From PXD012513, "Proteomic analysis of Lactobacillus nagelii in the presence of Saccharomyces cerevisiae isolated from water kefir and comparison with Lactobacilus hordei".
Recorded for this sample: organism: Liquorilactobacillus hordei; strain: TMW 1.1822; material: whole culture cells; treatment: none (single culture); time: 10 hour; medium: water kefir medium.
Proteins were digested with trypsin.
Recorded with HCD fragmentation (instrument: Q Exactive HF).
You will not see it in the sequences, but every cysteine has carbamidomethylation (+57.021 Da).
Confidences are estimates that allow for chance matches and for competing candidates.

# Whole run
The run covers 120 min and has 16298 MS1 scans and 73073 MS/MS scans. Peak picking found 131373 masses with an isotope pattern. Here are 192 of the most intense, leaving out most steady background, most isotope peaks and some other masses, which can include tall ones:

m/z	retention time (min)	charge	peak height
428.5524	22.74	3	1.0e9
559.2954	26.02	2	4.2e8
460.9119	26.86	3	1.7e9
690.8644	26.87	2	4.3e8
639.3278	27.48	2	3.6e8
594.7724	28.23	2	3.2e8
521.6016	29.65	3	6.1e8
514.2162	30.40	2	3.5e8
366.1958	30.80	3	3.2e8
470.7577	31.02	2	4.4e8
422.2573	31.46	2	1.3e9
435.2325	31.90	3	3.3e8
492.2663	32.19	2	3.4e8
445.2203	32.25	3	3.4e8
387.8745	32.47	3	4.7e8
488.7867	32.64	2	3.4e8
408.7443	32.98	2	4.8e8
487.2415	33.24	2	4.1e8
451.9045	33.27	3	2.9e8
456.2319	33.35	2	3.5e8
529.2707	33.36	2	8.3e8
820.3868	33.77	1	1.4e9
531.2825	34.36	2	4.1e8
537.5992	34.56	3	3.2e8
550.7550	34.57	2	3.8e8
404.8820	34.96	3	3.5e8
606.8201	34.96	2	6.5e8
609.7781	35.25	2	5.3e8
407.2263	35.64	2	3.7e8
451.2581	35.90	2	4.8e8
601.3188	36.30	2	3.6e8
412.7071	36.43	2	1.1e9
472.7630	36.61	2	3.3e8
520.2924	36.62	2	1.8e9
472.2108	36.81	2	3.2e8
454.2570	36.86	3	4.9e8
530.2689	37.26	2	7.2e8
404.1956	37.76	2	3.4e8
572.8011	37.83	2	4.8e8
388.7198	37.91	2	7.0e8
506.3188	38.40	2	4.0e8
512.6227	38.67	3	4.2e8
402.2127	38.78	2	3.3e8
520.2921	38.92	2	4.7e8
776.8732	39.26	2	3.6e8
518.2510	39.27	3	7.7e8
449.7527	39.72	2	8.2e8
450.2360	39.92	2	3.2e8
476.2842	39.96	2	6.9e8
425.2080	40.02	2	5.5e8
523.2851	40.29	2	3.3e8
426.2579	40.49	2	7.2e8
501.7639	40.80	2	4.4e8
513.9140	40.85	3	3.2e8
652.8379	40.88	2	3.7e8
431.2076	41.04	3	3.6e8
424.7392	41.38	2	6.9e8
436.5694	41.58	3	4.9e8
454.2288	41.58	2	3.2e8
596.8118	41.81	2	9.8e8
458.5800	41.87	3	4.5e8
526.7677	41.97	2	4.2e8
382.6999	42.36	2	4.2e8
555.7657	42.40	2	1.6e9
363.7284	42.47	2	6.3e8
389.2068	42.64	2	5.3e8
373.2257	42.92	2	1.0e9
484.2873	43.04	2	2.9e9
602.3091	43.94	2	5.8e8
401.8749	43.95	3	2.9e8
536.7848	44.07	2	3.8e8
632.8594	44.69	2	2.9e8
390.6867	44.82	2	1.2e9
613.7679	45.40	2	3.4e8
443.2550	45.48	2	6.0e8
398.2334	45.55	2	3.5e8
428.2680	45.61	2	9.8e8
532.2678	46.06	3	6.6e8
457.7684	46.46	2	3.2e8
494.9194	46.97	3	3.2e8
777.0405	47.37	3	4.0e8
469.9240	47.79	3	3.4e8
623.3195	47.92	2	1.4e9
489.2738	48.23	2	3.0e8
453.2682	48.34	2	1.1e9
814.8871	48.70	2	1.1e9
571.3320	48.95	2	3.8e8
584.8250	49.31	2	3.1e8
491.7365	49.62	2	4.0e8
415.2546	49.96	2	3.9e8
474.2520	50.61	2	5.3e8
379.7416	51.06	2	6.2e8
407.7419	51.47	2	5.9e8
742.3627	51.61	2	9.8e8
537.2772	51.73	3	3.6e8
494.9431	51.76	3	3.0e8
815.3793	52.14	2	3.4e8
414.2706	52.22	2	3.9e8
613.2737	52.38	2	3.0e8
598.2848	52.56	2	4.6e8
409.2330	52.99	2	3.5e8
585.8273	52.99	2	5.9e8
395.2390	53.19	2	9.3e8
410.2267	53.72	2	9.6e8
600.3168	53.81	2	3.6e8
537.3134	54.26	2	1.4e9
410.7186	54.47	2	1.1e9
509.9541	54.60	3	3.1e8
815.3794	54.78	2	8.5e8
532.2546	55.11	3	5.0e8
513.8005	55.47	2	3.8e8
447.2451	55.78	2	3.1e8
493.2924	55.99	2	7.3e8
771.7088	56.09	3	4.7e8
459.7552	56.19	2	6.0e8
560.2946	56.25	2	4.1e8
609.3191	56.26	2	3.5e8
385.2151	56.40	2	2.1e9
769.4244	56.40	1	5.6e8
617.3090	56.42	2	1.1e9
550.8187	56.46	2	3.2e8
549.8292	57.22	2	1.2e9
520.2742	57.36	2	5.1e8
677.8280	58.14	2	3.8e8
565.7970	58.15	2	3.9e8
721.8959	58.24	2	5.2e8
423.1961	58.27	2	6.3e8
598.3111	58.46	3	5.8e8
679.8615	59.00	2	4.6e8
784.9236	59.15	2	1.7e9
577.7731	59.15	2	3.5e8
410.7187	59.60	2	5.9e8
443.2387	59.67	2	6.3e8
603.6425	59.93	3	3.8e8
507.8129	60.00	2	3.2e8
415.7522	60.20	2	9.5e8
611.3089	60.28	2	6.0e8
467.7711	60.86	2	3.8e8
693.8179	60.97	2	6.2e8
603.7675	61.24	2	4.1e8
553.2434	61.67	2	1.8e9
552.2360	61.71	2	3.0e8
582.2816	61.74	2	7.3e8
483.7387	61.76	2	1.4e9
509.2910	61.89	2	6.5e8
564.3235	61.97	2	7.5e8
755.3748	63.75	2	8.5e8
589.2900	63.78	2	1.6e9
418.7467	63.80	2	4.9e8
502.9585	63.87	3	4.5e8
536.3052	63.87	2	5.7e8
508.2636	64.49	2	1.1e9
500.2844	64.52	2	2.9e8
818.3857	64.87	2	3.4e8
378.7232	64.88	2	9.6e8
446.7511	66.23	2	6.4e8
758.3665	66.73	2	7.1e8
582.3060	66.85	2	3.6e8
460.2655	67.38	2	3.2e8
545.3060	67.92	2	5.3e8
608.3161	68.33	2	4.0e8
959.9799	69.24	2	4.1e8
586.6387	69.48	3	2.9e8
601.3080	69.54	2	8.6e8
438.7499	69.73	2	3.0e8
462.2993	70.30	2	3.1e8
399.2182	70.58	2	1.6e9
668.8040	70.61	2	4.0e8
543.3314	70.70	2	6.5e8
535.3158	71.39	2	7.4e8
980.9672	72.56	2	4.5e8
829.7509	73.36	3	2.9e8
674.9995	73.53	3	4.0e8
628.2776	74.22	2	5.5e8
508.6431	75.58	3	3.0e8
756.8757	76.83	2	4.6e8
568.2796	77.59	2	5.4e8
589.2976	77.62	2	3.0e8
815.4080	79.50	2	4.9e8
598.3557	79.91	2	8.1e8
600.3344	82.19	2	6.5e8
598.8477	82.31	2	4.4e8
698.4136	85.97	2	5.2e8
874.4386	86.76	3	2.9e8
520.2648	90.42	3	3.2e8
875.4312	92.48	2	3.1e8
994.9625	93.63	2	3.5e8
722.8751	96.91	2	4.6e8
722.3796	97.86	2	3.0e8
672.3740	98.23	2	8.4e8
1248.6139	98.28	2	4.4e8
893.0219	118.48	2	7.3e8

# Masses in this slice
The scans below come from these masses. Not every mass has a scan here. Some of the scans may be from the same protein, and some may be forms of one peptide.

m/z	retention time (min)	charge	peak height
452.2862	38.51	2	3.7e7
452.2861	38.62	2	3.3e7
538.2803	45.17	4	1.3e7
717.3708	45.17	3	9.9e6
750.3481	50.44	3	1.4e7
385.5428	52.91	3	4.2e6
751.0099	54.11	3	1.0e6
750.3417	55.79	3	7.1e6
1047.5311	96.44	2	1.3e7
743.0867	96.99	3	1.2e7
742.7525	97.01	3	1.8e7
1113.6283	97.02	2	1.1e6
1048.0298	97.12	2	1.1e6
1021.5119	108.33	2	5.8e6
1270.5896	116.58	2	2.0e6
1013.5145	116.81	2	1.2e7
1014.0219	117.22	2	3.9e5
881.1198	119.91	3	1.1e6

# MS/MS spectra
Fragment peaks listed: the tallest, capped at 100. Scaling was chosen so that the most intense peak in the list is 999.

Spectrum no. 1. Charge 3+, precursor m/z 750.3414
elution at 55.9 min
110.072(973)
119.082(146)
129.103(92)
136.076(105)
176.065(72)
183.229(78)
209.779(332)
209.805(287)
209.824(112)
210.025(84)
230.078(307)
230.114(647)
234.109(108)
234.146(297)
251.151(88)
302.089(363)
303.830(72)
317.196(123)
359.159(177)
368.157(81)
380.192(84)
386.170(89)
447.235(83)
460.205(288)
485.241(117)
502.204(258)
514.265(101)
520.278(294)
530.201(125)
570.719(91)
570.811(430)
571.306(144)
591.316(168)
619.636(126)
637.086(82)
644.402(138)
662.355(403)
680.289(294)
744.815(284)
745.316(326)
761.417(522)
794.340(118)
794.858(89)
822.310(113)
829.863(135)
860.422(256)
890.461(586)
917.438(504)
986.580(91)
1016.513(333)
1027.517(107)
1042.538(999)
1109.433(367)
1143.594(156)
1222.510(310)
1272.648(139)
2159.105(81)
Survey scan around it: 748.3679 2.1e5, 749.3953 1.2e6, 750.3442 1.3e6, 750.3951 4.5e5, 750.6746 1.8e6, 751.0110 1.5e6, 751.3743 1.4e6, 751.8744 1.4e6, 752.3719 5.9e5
Labelled peaks:
110.072,imm. H
129.103,y1-18
136.076,imm. Y
230.078,b2
230.114,internal TQ
234.146,y2
251.151,internal LH
502.204,a4
514.265,y10^2
520.278,y5
530.201,b4
570.811,y11^2
591.316,y6
619.636,y17^3
662.355,y7
680.289,b11^2
744.815,b12^2
745.316,b12^2 M+1
761.417,y8
794.340,b13^2
822.310,b6
829.863,b14^2
860.422,y16^2
890.461,y9
1027.517,y10
1109.433,b9
1222.510,b10
Best candidate: N(+0.98)NYHYEATDLHEVAAGTQSK (fair); NN(+0.98)YHYEATDLHEVAAGTQSK (speculative)
Source protein: FAD-dependent oxidoreductase (BSQ49_11245, A0A3Q8CZB4, Liquorilactobacillus hordei)

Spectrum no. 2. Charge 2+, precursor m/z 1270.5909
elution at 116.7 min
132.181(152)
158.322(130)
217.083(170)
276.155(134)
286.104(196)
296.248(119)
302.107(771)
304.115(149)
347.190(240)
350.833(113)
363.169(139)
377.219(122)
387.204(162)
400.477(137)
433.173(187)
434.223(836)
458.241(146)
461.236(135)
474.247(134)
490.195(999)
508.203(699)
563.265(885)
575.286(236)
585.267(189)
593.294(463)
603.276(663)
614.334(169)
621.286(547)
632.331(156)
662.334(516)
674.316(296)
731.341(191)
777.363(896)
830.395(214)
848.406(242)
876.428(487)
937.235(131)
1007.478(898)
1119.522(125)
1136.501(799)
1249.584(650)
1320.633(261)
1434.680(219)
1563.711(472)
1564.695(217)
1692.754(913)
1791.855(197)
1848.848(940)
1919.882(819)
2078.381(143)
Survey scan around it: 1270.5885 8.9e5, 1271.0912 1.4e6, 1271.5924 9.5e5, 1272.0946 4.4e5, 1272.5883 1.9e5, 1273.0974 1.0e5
Labelled peaks:
217.083,b2
276.155,y2
286.104,b3-18
304.115,b3
347.190,y3
433.173,b4-18
434.223,y4
490.195,b5-18
508.203,b5
563.265,y5
593.294,a6
603.276,b6-18
621.286,b6
662.334,y6
674.316,b7-18
731.341,b8-18
777.363,y7
830.395,b9-18
848.406,b9
876.428,y8
1007.478,y9
1136.501,y10
1249.584,y11
1320.633,y12
1434.680,y13
1563.711,y14
1692.754,y15
1791.855,y16
1848.848,y17
1919.882,y18
Best candidate: SESFGIAGVEENALEMVDVESAEK (firm)
Source protein: FAD-dependent oxidoreductase (BSQ49_11245, A0A3Q8CZB4, Liquorilactobacillus hordei)

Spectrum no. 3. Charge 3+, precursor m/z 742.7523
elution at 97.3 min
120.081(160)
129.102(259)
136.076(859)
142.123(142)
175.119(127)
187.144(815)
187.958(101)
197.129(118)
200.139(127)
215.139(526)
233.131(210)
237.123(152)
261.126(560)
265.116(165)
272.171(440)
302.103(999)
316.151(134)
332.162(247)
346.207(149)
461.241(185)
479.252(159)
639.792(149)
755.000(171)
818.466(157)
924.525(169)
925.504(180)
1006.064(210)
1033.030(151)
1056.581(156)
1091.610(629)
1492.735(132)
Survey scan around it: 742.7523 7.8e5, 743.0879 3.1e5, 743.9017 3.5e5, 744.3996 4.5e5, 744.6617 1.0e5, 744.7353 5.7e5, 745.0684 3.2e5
Labelled peaks:
120.081,imm. F
129.102,y1-18
136.076,imm. Y
187.144,a2
197.129,b2-18
200.139,y2-18
215.139,b2
237.123,internal TY-28
265.116,internal TY
316.151,internal TDV
346.207,y3
461.241,b4-18
479.252,b4
924.525,y17^2
1006.064,y18^2
1056.581,y19^2
1091.610,y10
Best candidate: ITYTITDVVKPSVTTFIQAK at M+1 (good)
Source protein: FAD-dependent oxidoreductase (BSQ49_11245, A0A3Q8CZB4, Liquorilactobacillus hordei)

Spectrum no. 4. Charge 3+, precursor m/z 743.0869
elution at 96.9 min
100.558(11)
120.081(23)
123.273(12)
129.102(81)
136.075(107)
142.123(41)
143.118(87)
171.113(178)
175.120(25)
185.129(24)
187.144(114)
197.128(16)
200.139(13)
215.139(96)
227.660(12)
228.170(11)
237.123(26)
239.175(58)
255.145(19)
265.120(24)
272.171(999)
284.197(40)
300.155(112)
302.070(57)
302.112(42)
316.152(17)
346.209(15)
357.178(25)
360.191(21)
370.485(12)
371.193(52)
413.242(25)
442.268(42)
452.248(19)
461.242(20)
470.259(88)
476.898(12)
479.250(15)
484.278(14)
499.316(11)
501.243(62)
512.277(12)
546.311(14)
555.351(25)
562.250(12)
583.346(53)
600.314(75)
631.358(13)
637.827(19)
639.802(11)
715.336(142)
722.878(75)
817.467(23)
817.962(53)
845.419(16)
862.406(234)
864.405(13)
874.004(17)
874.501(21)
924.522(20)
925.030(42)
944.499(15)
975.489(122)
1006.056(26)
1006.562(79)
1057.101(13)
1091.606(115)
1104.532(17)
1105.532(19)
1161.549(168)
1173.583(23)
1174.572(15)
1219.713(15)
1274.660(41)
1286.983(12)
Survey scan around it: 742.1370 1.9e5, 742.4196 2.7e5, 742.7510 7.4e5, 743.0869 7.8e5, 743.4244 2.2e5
Labelled peaks:
120.081,imm. F
129.102,y1-18
136.075,imm. Y
187.144,a2
197.128,b2-18
200.139,y2-18
215.139,b2
346.209,y3
360.191,b3-18
442.268,y4-17
461.242,b4-18
479.250,b4
546.311,y10^2
817.467,y15^2
817.962,y15^2 M+1
874.004,y16^2
874.501,y16^2 M+1
924.522,y17^2
925.030,y17^2 M+1
1006.056,y18^2
1006.562,b9
1091.606,y10
1219.713,y11
Best candidate: ITYTITDVVKPSVTTFIQAK at M+2 (good)
Source protein: FAD-dependent oxidoreductase (BSQ49_11245, A0A3Q8CZB4, Liquorilactobacillus hordei)

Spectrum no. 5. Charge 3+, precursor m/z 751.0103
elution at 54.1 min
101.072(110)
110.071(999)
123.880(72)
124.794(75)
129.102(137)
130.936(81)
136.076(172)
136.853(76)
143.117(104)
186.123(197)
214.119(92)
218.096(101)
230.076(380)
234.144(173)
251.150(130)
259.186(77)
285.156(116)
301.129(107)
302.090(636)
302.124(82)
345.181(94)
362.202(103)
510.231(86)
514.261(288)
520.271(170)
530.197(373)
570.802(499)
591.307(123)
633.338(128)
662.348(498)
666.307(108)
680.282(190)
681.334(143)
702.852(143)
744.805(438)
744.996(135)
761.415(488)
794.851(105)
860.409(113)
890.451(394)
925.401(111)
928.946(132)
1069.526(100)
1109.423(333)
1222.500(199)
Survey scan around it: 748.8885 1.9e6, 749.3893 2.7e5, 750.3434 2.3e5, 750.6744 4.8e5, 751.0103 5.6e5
Labelled peaks:
101.072,imm. Q
110.071,imm. H
129.102,y1-18
136.076,imm. Y
230.076,b2
234.144,y2
251.150,internal LH
301.129,internal YH
345.181,y3-17
362.202,y3
514.261,y10^2
520.271,y5
530.197,b4
570.802,y11^2
591.307,y6
662.348,y7
680.282,b11^2
744.805,b12^2
761.415,y8
860.409,y16^2
890.451,y9
928.946,y17^2
1109.423,b9
1222.500,b10
Best candidate: N(+0.98)NYHYEATDLHEVAAGTQSK at M+2 (fair); NN(+0.98)YHYEATDLHEVAAGTQSK at M+2 (speculative)
Source protein: FAD-dependent oxidoreductase (BSQ49_11245, A0A3Q8CZB4, Liquorilactobacillus hordei)

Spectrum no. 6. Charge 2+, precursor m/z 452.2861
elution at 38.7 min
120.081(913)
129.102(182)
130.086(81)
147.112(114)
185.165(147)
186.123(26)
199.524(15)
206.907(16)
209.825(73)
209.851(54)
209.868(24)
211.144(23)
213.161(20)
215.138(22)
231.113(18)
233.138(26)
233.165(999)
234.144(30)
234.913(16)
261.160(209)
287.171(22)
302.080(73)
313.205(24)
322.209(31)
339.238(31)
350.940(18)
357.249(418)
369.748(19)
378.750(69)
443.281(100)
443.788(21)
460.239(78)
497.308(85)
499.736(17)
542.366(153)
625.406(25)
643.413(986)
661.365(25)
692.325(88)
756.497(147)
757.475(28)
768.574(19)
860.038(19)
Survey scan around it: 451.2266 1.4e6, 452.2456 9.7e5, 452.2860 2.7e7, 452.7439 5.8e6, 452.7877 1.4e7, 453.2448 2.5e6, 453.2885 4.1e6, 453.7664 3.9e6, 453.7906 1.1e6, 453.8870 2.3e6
Labelled peaks:
120.081,imm. F
129.102,y1-18
130.086,y1-17
147.112,y1
186.123,internal GK
211.144,internal PI
215.138,internal LT
233.165,a2
261.160,b2
287.171,internal TGK
313.205,y6-18^2
322.209,y6^2
339.238,y3-18
357.249,y3
369.748,y7-18^2
378.750,y7^2
443.281,parent-18^2
542.366,y5
625.406,y6-18
643.413,y6
756.497,y7
Best candidate: FLTGKPIK (firm)
Source protein: FAD-dependent oxidoreductase (BSQ49_11245, A0A3Q8CZB4, Liquorilactobacillus hordei)

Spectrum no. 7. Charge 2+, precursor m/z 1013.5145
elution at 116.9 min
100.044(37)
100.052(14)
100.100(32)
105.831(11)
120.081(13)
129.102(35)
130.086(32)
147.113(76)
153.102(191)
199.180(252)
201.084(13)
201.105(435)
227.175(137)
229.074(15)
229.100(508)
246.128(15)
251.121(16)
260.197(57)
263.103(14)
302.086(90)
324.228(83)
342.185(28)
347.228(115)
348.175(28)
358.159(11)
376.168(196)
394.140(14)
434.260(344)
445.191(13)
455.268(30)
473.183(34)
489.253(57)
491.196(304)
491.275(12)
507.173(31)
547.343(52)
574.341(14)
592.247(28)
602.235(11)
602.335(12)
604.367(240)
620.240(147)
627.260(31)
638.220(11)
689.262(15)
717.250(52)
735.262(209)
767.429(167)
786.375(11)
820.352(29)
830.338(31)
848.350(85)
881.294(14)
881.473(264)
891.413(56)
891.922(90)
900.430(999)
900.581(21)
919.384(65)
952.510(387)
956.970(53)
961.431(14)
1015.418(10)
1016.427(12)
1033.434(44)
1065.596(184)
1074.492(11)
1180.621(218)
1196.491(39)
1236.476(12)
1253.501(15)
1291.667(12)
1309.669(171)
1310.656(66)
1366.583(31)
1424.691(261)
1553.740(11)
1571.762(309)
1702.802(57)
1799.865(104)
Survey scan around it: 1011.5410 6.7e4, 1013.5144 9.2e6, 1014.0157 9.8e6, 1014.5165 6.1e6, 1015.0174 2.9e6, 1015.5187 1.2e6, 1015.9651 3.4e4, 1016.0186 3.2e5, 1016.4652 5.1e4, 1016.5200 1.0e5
Labelled peaks:
120.081,imm. F
129.102,y1-18
130.086,y1-17
147.113,y1
199.180,a2
201.105,internal PM-28
227.175,b2
229.100,internal PM
260.197,y2
263.103,internal FD
324.228,b3
342.185,internal LPM
347.228,y3
358.159,internal EDL
376.168,internal PMF
394.140,internal MFD
434.260,y4
455.268,b4
489.253,internal LPMF
491.196,internal PMFD
507.173,internal FDED
547.343,y5
574.341,a5
602.335,b5
604.367,y6
620.240,internal PMFDE
735.262,internal PMFDED
767.429,y7
786.375,y14^2
881.473,y8
891.922,y16-17^2
900.430,y16^2
952.510,y9
956.970,y17^2
961.431,b8
1065.596,y10
1180.621,y11
1309.669,y12
1424.691,y13
1553.740,y14-18
1571.762,y14
1702.802,y15
1799.865,y16
Best candidate: LLPMFDEDLANYGISSLK (firm)
Source protein: FAD-dependent oxidoreductase (BSQ49_11245, A0A3Q8CZB4, Liquorilactobacillus hordei)

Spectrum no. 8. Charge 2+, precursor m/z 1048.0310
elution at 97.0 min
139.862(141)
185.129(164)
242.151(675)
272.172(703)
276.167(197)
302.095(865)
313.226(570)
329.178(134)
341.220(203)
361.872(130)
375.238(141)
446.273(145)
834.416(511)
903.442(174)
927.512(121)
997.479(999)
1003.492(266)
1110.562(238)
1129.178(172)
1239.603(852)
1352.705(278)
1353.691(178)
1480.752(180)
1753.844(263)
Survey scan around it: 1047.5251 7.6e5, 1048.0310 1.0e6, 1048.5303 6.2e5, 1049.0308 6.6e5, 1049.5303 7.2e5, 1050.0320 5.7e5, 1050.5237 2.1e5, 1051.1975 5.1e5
Labelled peaks:
185.129,b2
242.151,b3
276.167,y2
313.226,a4
341.220,b4
375.238,y3
446.273,y4
834.416,y7
997.479,y8
1110.562,y9
1239.603,y10
1480.752,y12
1753.844,y15
Best candidate: IAGVSADQLEIYCVEAVTR at M+1 (firm)
Source protein: FAD-dependent oxidoreductase (BSQ49_11245, A0A3Q8CZB4, Liquorilactobacillus hordei)

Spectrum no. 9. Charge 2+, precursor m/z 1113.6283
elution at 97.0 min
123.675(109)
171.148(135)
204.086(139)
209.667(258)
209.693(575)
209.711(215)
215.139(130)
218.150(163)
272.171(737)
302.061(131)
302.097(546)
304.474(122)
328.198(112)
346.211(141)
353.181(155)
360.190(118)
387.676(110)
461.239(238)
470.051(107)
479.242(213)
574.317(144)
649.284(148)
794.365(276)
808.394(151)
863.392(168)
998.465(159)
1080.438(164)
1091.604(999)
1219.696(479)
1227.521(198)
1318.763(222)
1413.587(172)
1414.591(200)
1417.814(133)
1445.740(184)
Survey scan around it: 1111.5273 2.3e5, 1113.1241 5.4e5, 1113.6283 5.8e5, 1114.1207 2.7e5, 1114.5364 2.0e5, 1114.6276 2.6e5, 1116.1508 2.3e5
Labelled peaks:
215.139,b2
218.150,y2
328.198,y3-18
346.211,y3
360.190,b3-18
461.239,b4-18
479.242,b4
574.317,b5-18
808.394,b7
1091.604,y10
1219.696,y11
1318.763,y12
1417.814,b13
Best candidate: ITYTITDVVKPSVTTFIQAK at M+1 (good)
Source protein: FAD-dependent oxidoreductase (BSQ49_11245, A0A3Q8CZB4, Liquorilactobacillus hordei)

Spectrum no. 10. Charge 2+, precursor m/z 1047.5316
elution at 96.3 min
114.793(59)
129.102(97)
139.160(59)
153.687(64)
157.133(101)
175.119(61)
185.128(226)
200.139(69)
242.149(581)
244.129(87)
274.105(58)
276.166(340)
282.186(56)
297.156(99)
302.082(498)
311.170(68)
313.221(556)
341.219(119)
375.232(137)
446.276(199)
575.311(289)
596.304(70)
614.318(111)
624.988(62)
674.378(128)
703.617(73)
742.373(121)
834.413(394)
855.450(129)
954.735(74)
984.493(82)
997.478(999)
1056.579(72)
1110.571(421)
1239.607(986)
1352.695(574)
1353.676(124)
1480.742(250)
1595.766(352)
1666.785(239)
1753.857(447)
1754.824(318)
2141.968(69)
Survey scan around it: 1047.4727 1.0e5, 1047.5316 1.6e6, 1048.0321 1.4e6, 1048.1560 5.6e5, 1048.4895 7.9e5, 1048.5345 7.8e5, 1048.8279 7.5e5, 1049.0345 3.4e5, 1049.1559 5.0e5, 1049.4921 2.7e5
Labelled peaks:
157.133,a2
175.119,y1
185.128,b2
242.149,b3
244.129,internal GVS
274.105,internal SAD
276.166,y2
313.221,a4
341.219,b4
375.232,y3
446.276,y4
575.311,y5
596.304,b7-18
614.318,b7
674.378,y6
742.373,b8
834.413,y7
855.450,b9
984.493,b10
997.478,y8
1110.571,y9
1239.607,y10
1352.695,y11
1480.742,y12
1595.766,y13
1666.785,y14
1753.857,y15
Best candidate: IAGVSADQLEIYCVEAVTR (firm)
Source protein: FAD-dependent oxidoreductase (BSQ49_11245, A0A3Q8CZB4, Liquorilactobacillus hordei)

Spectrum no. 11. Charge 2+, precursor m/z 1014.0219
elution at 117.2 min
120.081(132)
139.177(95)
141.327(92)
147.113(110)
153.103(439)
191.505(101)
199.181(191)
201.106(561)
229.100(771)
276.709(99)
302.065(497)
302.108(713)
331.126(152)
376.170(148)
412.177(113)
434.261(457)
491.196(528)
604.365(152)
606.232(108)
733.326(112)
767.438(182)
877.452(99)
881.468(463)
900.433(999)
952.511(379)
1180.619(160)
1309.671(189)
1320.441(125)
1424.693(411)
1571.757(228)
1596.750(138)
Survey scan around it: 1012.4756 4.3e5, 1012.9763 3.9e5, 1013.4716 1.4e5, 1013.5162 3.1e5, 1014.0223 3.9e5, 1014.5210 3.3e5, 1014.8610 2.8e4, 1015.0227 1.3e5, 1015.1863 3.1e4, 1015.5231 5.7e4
Labelled peaks:
120.081,imm. F
147.113,y1
199.181,a2
201.106,internal PM-28
229.100,internal PM
376.170,internal PMF
434.261,y4
491.196,internal PMFD
604.365,y6
767.438,y7
881.468,y8
900.433,y16^2
952.511,y9
1180.619,y11
1309.671,y12
1424.693,y13
1571.757,y14
Best candidate: LLPMFDEDLANYGISSLK at M+1 (good)
Source protein: FAD-dependent oxidoreductase (BSQ49_11245, A0A3Q8CZB4, Liquorilactobacillus hordei)

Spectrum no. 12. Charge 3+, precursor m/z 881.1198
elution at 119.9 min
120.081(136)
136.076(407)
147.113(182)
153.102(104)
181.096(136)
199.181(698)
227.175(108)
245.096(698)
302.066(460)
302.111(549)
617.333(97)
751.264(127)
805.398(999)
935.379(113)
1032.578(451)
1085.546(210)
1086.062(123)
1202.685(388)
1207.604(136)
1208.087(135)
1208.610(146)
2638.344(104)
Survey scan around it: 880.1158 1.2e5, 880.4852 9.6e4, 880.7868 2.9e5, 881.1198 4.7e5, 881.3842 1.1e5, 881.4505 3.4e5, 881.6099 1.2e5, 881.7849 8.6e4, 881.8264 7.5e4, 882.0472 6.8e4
Labelled peaks:
120.081,imm. F
136.076,imm. Y
147.113,y1
199.181,a2
227.175,b2
245.096,internal PM(+15.99)
617.333,y5
805.398,y21^3
1032.578,y9
1085.546,y19^2
1202.685,y11
1207.604,y21^2
Best candidate: LLPM(+15.99)FDEDLANYGISSLKNWGIK at M+1 (good)
Source protein: FAD-dependent oxidoreductase (BSQ49_11245, A0A3Q8CZB4, Liquorilactobacillus hordei)

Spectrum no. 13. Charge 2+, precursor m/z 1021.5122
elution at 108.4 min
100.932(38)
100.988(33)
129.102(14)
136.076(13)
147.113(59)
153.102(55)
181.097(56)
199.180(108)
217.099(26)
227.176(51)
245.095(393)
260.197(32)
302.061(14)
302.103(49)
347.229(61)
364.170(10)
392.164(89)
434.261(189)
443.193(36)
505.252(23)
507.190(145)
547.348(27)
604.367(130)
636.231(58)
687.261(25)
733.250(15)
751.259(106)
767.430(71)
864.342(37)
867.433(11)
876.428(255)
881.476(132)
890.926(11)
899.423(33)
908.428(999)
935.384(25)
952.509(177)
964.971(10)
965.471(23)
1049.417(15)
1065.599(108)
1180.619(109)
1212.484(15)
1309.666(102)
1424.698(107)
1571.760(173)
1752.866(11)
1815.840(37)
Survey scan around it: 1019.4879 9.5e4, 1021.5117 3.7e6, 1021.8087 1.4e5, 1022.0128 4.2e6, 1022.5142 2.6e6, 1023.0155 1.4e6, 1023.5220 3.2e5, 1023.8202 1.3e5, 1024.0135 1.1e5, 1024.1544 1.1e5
Against scan 7, the neutral mass is about 16.00 Da heavier. Shared peaks include that scan's y7, y8, y9, y10, y11, y12, y13 and y14. Moved by the same mass, divided by the ion's charge: that scan's y16 to 1815.840, y16^2 to 908.428, y17^2 to 964.971.
Labelled peaks:
129.102,y1-18
136.076,imm. Y
147.113,y1
199.180,a2
217.099,internal PM(+15.99)-28
227.176,b2
245.095,internal PM(+15.99)
260.197,y2
347.229,y3
392.164,internal PM(+15.99)F
434.261,y4
505.252,internal LPM(+15.99)F
507.190,internal PM(+15.99)FD
547.348,y5
604.367,y6
636.231,internal PM(+15.99)FDE
751.259,internal PM(+15.99)FDED
767.430,y7
876.428,y16-64^2
881.476,y8
899.423,y16-18^2
908.428,y16^2
952.509,y9
964.971,y17^2
965.471,y17^2 M+1
1065.599,y10
1180.619,y11
1309.666,y12
1424.698,y13
1571.760,y14
1815.840,y16
Best candidate: LLPM(+15.99)FDEDLANYGISSLK (firm)
Source protein: FAD-dependent oxidoreductase (BSQ49_11245, A0A3Q8CZB4, Liquorilactobacillus hordei)

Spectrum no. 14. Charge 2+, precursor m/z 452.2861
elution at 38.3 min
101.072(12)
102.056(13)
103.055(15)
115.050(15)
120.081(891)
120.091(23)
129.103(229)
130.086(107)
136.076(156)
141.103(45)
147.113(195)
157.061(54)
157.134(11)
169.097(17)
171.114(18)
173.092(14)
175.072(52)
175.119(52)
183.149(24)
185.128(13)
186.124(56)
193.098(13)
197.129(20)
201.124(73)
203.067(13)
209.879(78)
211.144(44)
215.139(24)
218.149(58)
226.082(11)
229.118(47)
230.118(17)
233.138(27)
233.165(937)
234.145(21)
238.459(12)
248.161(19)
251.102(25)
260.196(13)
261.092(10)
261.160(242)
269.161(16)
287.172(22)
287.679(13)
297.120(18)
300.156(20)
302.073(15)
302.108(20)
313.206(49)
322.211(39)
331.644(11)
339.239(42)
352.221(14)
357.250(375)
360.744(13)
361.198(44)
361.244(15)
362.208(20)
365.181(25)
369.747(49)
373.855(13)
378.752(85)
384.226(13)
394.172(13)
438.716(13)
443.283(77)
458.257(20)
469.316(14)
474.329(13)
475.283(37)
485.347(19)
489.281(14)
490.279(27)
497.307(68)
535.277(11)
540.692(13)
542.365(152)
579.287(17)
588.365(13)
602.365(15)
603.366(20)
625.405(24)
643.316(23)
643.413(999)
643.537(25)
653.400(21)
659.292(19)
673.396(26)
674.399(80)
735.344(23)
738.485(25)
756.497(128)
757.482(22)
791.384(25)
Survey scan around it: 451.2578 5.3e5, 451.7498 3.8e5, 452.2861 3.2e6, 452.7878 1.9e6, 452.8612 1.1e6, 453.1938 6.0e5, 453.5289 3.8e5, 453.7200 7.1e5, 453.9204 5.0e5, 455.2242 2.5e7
The same precursor as scan 6 and at about the same time. The peaks in common include scan 6's b2, y1, y3, y5, y6, y6^2, y7 and y7^2.
Labelled peaks:
120.081,imm. F
129.103,y1-18
130.086,y1-17
147.113,y1
183.149,internal PI-28
186.124,internal GK
197.129,internal LT-18
211.144,internal PI
215.139,internal LT
233.165,a2
260.196,y2
261.160,b2
269.161,internal TGK-18
287.172,internal TGK
313.206,y6-18^2
322.211,y6^2
339.239,y3-18
357.250,y3
362.208,b3
369.747,y7-18^2
378.752,y7^2
384.226,internal TGKP
443.283,parent-18^2
485.347,y4
542.365,y5
625.405,y6-18
643.413,y6
738.485,y7-18
756.497,y7
Best candidate: FLTGKPIK (firm)
Source protein: FAD-dependent oxidoreductase (BSQ49_11245, A0A3Q8CZB4, Liquorilactobacillus hordei)

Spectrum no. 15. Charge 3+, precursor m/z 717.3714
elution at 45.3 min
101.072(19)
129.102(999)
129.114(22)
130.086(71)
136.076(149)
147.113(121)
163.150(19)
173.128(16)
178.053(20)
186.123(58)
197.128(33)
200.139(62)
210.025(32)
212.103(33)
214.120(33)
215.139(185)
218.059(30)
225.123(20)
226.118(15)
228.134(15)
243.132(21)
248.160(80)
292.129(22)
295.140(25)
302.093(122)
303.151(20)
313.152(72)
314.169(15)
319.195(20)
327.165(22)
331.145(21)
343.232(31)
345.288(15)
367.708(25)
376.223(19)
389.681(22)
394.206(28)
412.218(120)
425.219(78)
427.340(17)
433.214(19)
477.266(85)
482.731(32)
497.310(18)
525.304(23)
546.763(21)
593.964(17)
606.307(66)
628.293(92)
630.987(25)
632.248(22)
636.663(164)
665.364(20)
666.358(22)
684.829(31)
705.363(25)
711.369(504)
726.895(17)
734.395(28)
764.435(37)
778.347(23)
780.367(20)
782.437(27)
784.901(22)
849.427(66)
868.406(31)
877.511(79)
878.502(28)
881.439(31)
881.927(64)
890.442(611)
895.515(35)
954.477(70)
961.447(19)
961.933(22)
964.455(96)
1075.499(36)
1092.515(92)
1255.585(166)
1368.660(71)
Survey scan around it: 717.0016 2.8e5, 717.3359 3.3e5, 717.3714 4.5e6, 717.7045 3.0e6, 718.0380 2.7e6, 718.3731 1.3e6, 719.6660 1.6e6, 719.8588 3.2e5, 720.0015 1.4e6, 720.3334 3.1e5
Labelled peaks:
101.072,imm. Q
129.102,y1-18
130.086,y1-17
136.076,imm. Y
147.113,y1
212.103,internal PN
215.139,a2
225.123,b2-18
243.132,b2
248.160,y2
292.129,internal YQ
295.140,y6-17^2
313.152,internal PNT
319.195,y3
343.232,a3
367.708,y7^2
376.223,y4
412.218,internal PNTV
425.219,y8^2
477.266,y5
482.731,y9^2
525.304,internal PNTVI
546.763,y10^2
593.964,y16^3
606.307,y6
628.293,y11^2
636.663,y17^3
665.364,b6-18
666.358,b6-17
684.829,y12^2
711.369,parent-18^3
734.395,y7
764.435,b7-18
782.437,b7
784.901,y14^2
849.427,y8
877.511,b8-18
878.502,b8-17
881.439,y16-18^2
881.927,y16-17^2
890.442,y16^2
895.515,b8
954.477,y17^2
964.455,y9
1075.499,y10-17
1092.515,y10
1255.585,y11
1368.660,y12
Best candidate: EIKPNTVIYQDDKETGATK (firm)
Source protein: FAD-dependent oxidoreductase (BSQ49_11245, A0A3Q8CZB4, Liquorilactobacillus hordei)

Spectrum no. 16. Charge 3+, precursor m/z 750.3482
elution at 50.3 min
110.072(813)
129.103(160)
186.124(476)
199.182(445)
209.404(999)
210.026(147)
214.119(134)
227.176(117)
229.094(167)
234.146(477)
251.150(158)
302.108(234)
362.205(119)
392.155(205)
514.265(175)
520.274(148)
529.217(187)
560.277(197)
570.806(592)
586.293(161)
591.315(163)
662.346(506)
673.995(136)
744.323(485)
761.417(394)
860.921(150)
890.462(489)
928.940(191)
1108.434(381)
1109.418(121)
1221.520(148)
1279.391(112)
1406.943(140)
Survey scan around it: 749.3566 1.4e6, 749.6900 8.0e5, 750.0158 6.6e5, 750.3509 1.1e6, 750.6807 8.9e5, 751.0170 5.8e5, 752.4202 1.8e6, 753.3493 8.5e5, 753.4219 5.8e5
Labelled peaks:
110.072,imm. H
129.103,y1-18
229.094,b2
234.146,y2
251.150,internal LH
362.205,y3
392.155,b3
514.265,y10^2
520.274,y5
529.217,b4
570.806,y11^2
591.315,y6
662.346,y7
744.323,b12^2
761.417,y8
890.462,y9
928.940,y17^2
1108.434,b9
1221.520,b10
Best candidate: NNYHYEATDLHEVAAGTQSK at M+1 (firm)
Source protein: FAD-dependent oxidoreductase (BSQ49_11245, A0A3Q8CZB4, Liquorilactobacillus hordei)

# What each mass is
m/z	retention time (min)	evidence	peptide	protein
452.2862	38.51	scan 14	FLTGKPIK	FAD-dependent oxidoreductase (A0A3Q8CZB4)
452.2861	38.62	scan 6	FLTGKPIK	FAD-dependent oxidoreductase (A0A3Q8CZB4)
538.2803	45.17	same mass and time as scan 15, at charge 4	EIKPNTVIYQDDKETGATK	FAD-dependent oxidoreductase (A0A3Q8CZB4)
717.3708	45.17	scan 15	EIKPNTVIYQDDKETGATK	FAD-dependent oxidoreductase (A0A3Q8CZB4)
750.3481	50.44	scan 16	NNYHYEATDLHEVAAGTQSK at M+1	FAD-dependent oxidoreductase (A0A3Q8CZB4)
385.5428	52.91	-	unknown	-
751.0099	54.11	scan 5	N(+0.98)NYHYEATDLHEVAAGTQSK at M+2 (uncertain)	FAD-dependent oxidoreductase (A0A3Q8CZB4)
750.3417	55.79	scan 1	N(+0.98)NYHYEATDLHEVAAGTQSK (site uncertain)	FAD-dependent oxidoreductase (A0A3Q8CZB4)
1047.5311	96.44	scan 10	IAGVSADQLEIYCVEAVTR	FAD-dependent oxidoreductase (A0A3Q8CZB4)
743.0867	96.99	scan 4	ITYTITDVVKPSVTTFIQAK at M+2	FAD-dependent oxidoreductase (A0A3Q8CZB4)
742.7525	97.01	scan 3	ITYTITDVVKPSVTTFIQAK at M+1	FAD-dependent oxidoreductase (A0A3Q8CZB4)
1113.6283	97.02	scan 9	ITYTITDVVKPSVTTFIQAK at M+1	FAD-dependent oxidoreductase (A0A3Q8CZB4)
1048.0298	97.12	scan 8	IAGVSADQLEIYCVEAVTR at M+1	FAD-dependent oxidoreductase (A0A3Q8CZB4)
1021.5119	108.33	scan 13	LLPM(+15.99)FDEDLANYGISSLK	FAD-dependent oxidoreductase (A0A3Q8CZB4)
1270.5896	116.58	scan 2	SESFGIAGVEENALEMVDVESAEK	FAD-dependent oxidoreductase (A0A3Q8CZB4)
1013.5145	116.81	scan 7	LLPMFDEDLANYGISSLK	FAD-dependent oxidoreductase (A0A3Q8CZB4)
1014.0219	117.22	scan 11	LLPMFDEDLANYGISSLK at M+1	FAD-dependent oxidoreductase (A0A3Q8CZB4)
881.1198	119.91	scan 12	LLPM(+15.99)FDEDLANYGISSLKNWGIK at M+1	FAD-dependent oxidoreductase (A0A3Q8CZB4)

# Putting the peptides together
- Scans 1, 2, 3, 4, 5, 6, 7, 8, 9, 10, 11, 12, 13, 14, 15 and 16: 8 peptides of FAD-dependent oxidoreductase (BSQ49_11245, A0A3Q8CZB4, Liquorilactobacillus hordei). These scans cover residues 35-54, 57-76, 108-131 and 180-248 of its 402 residues.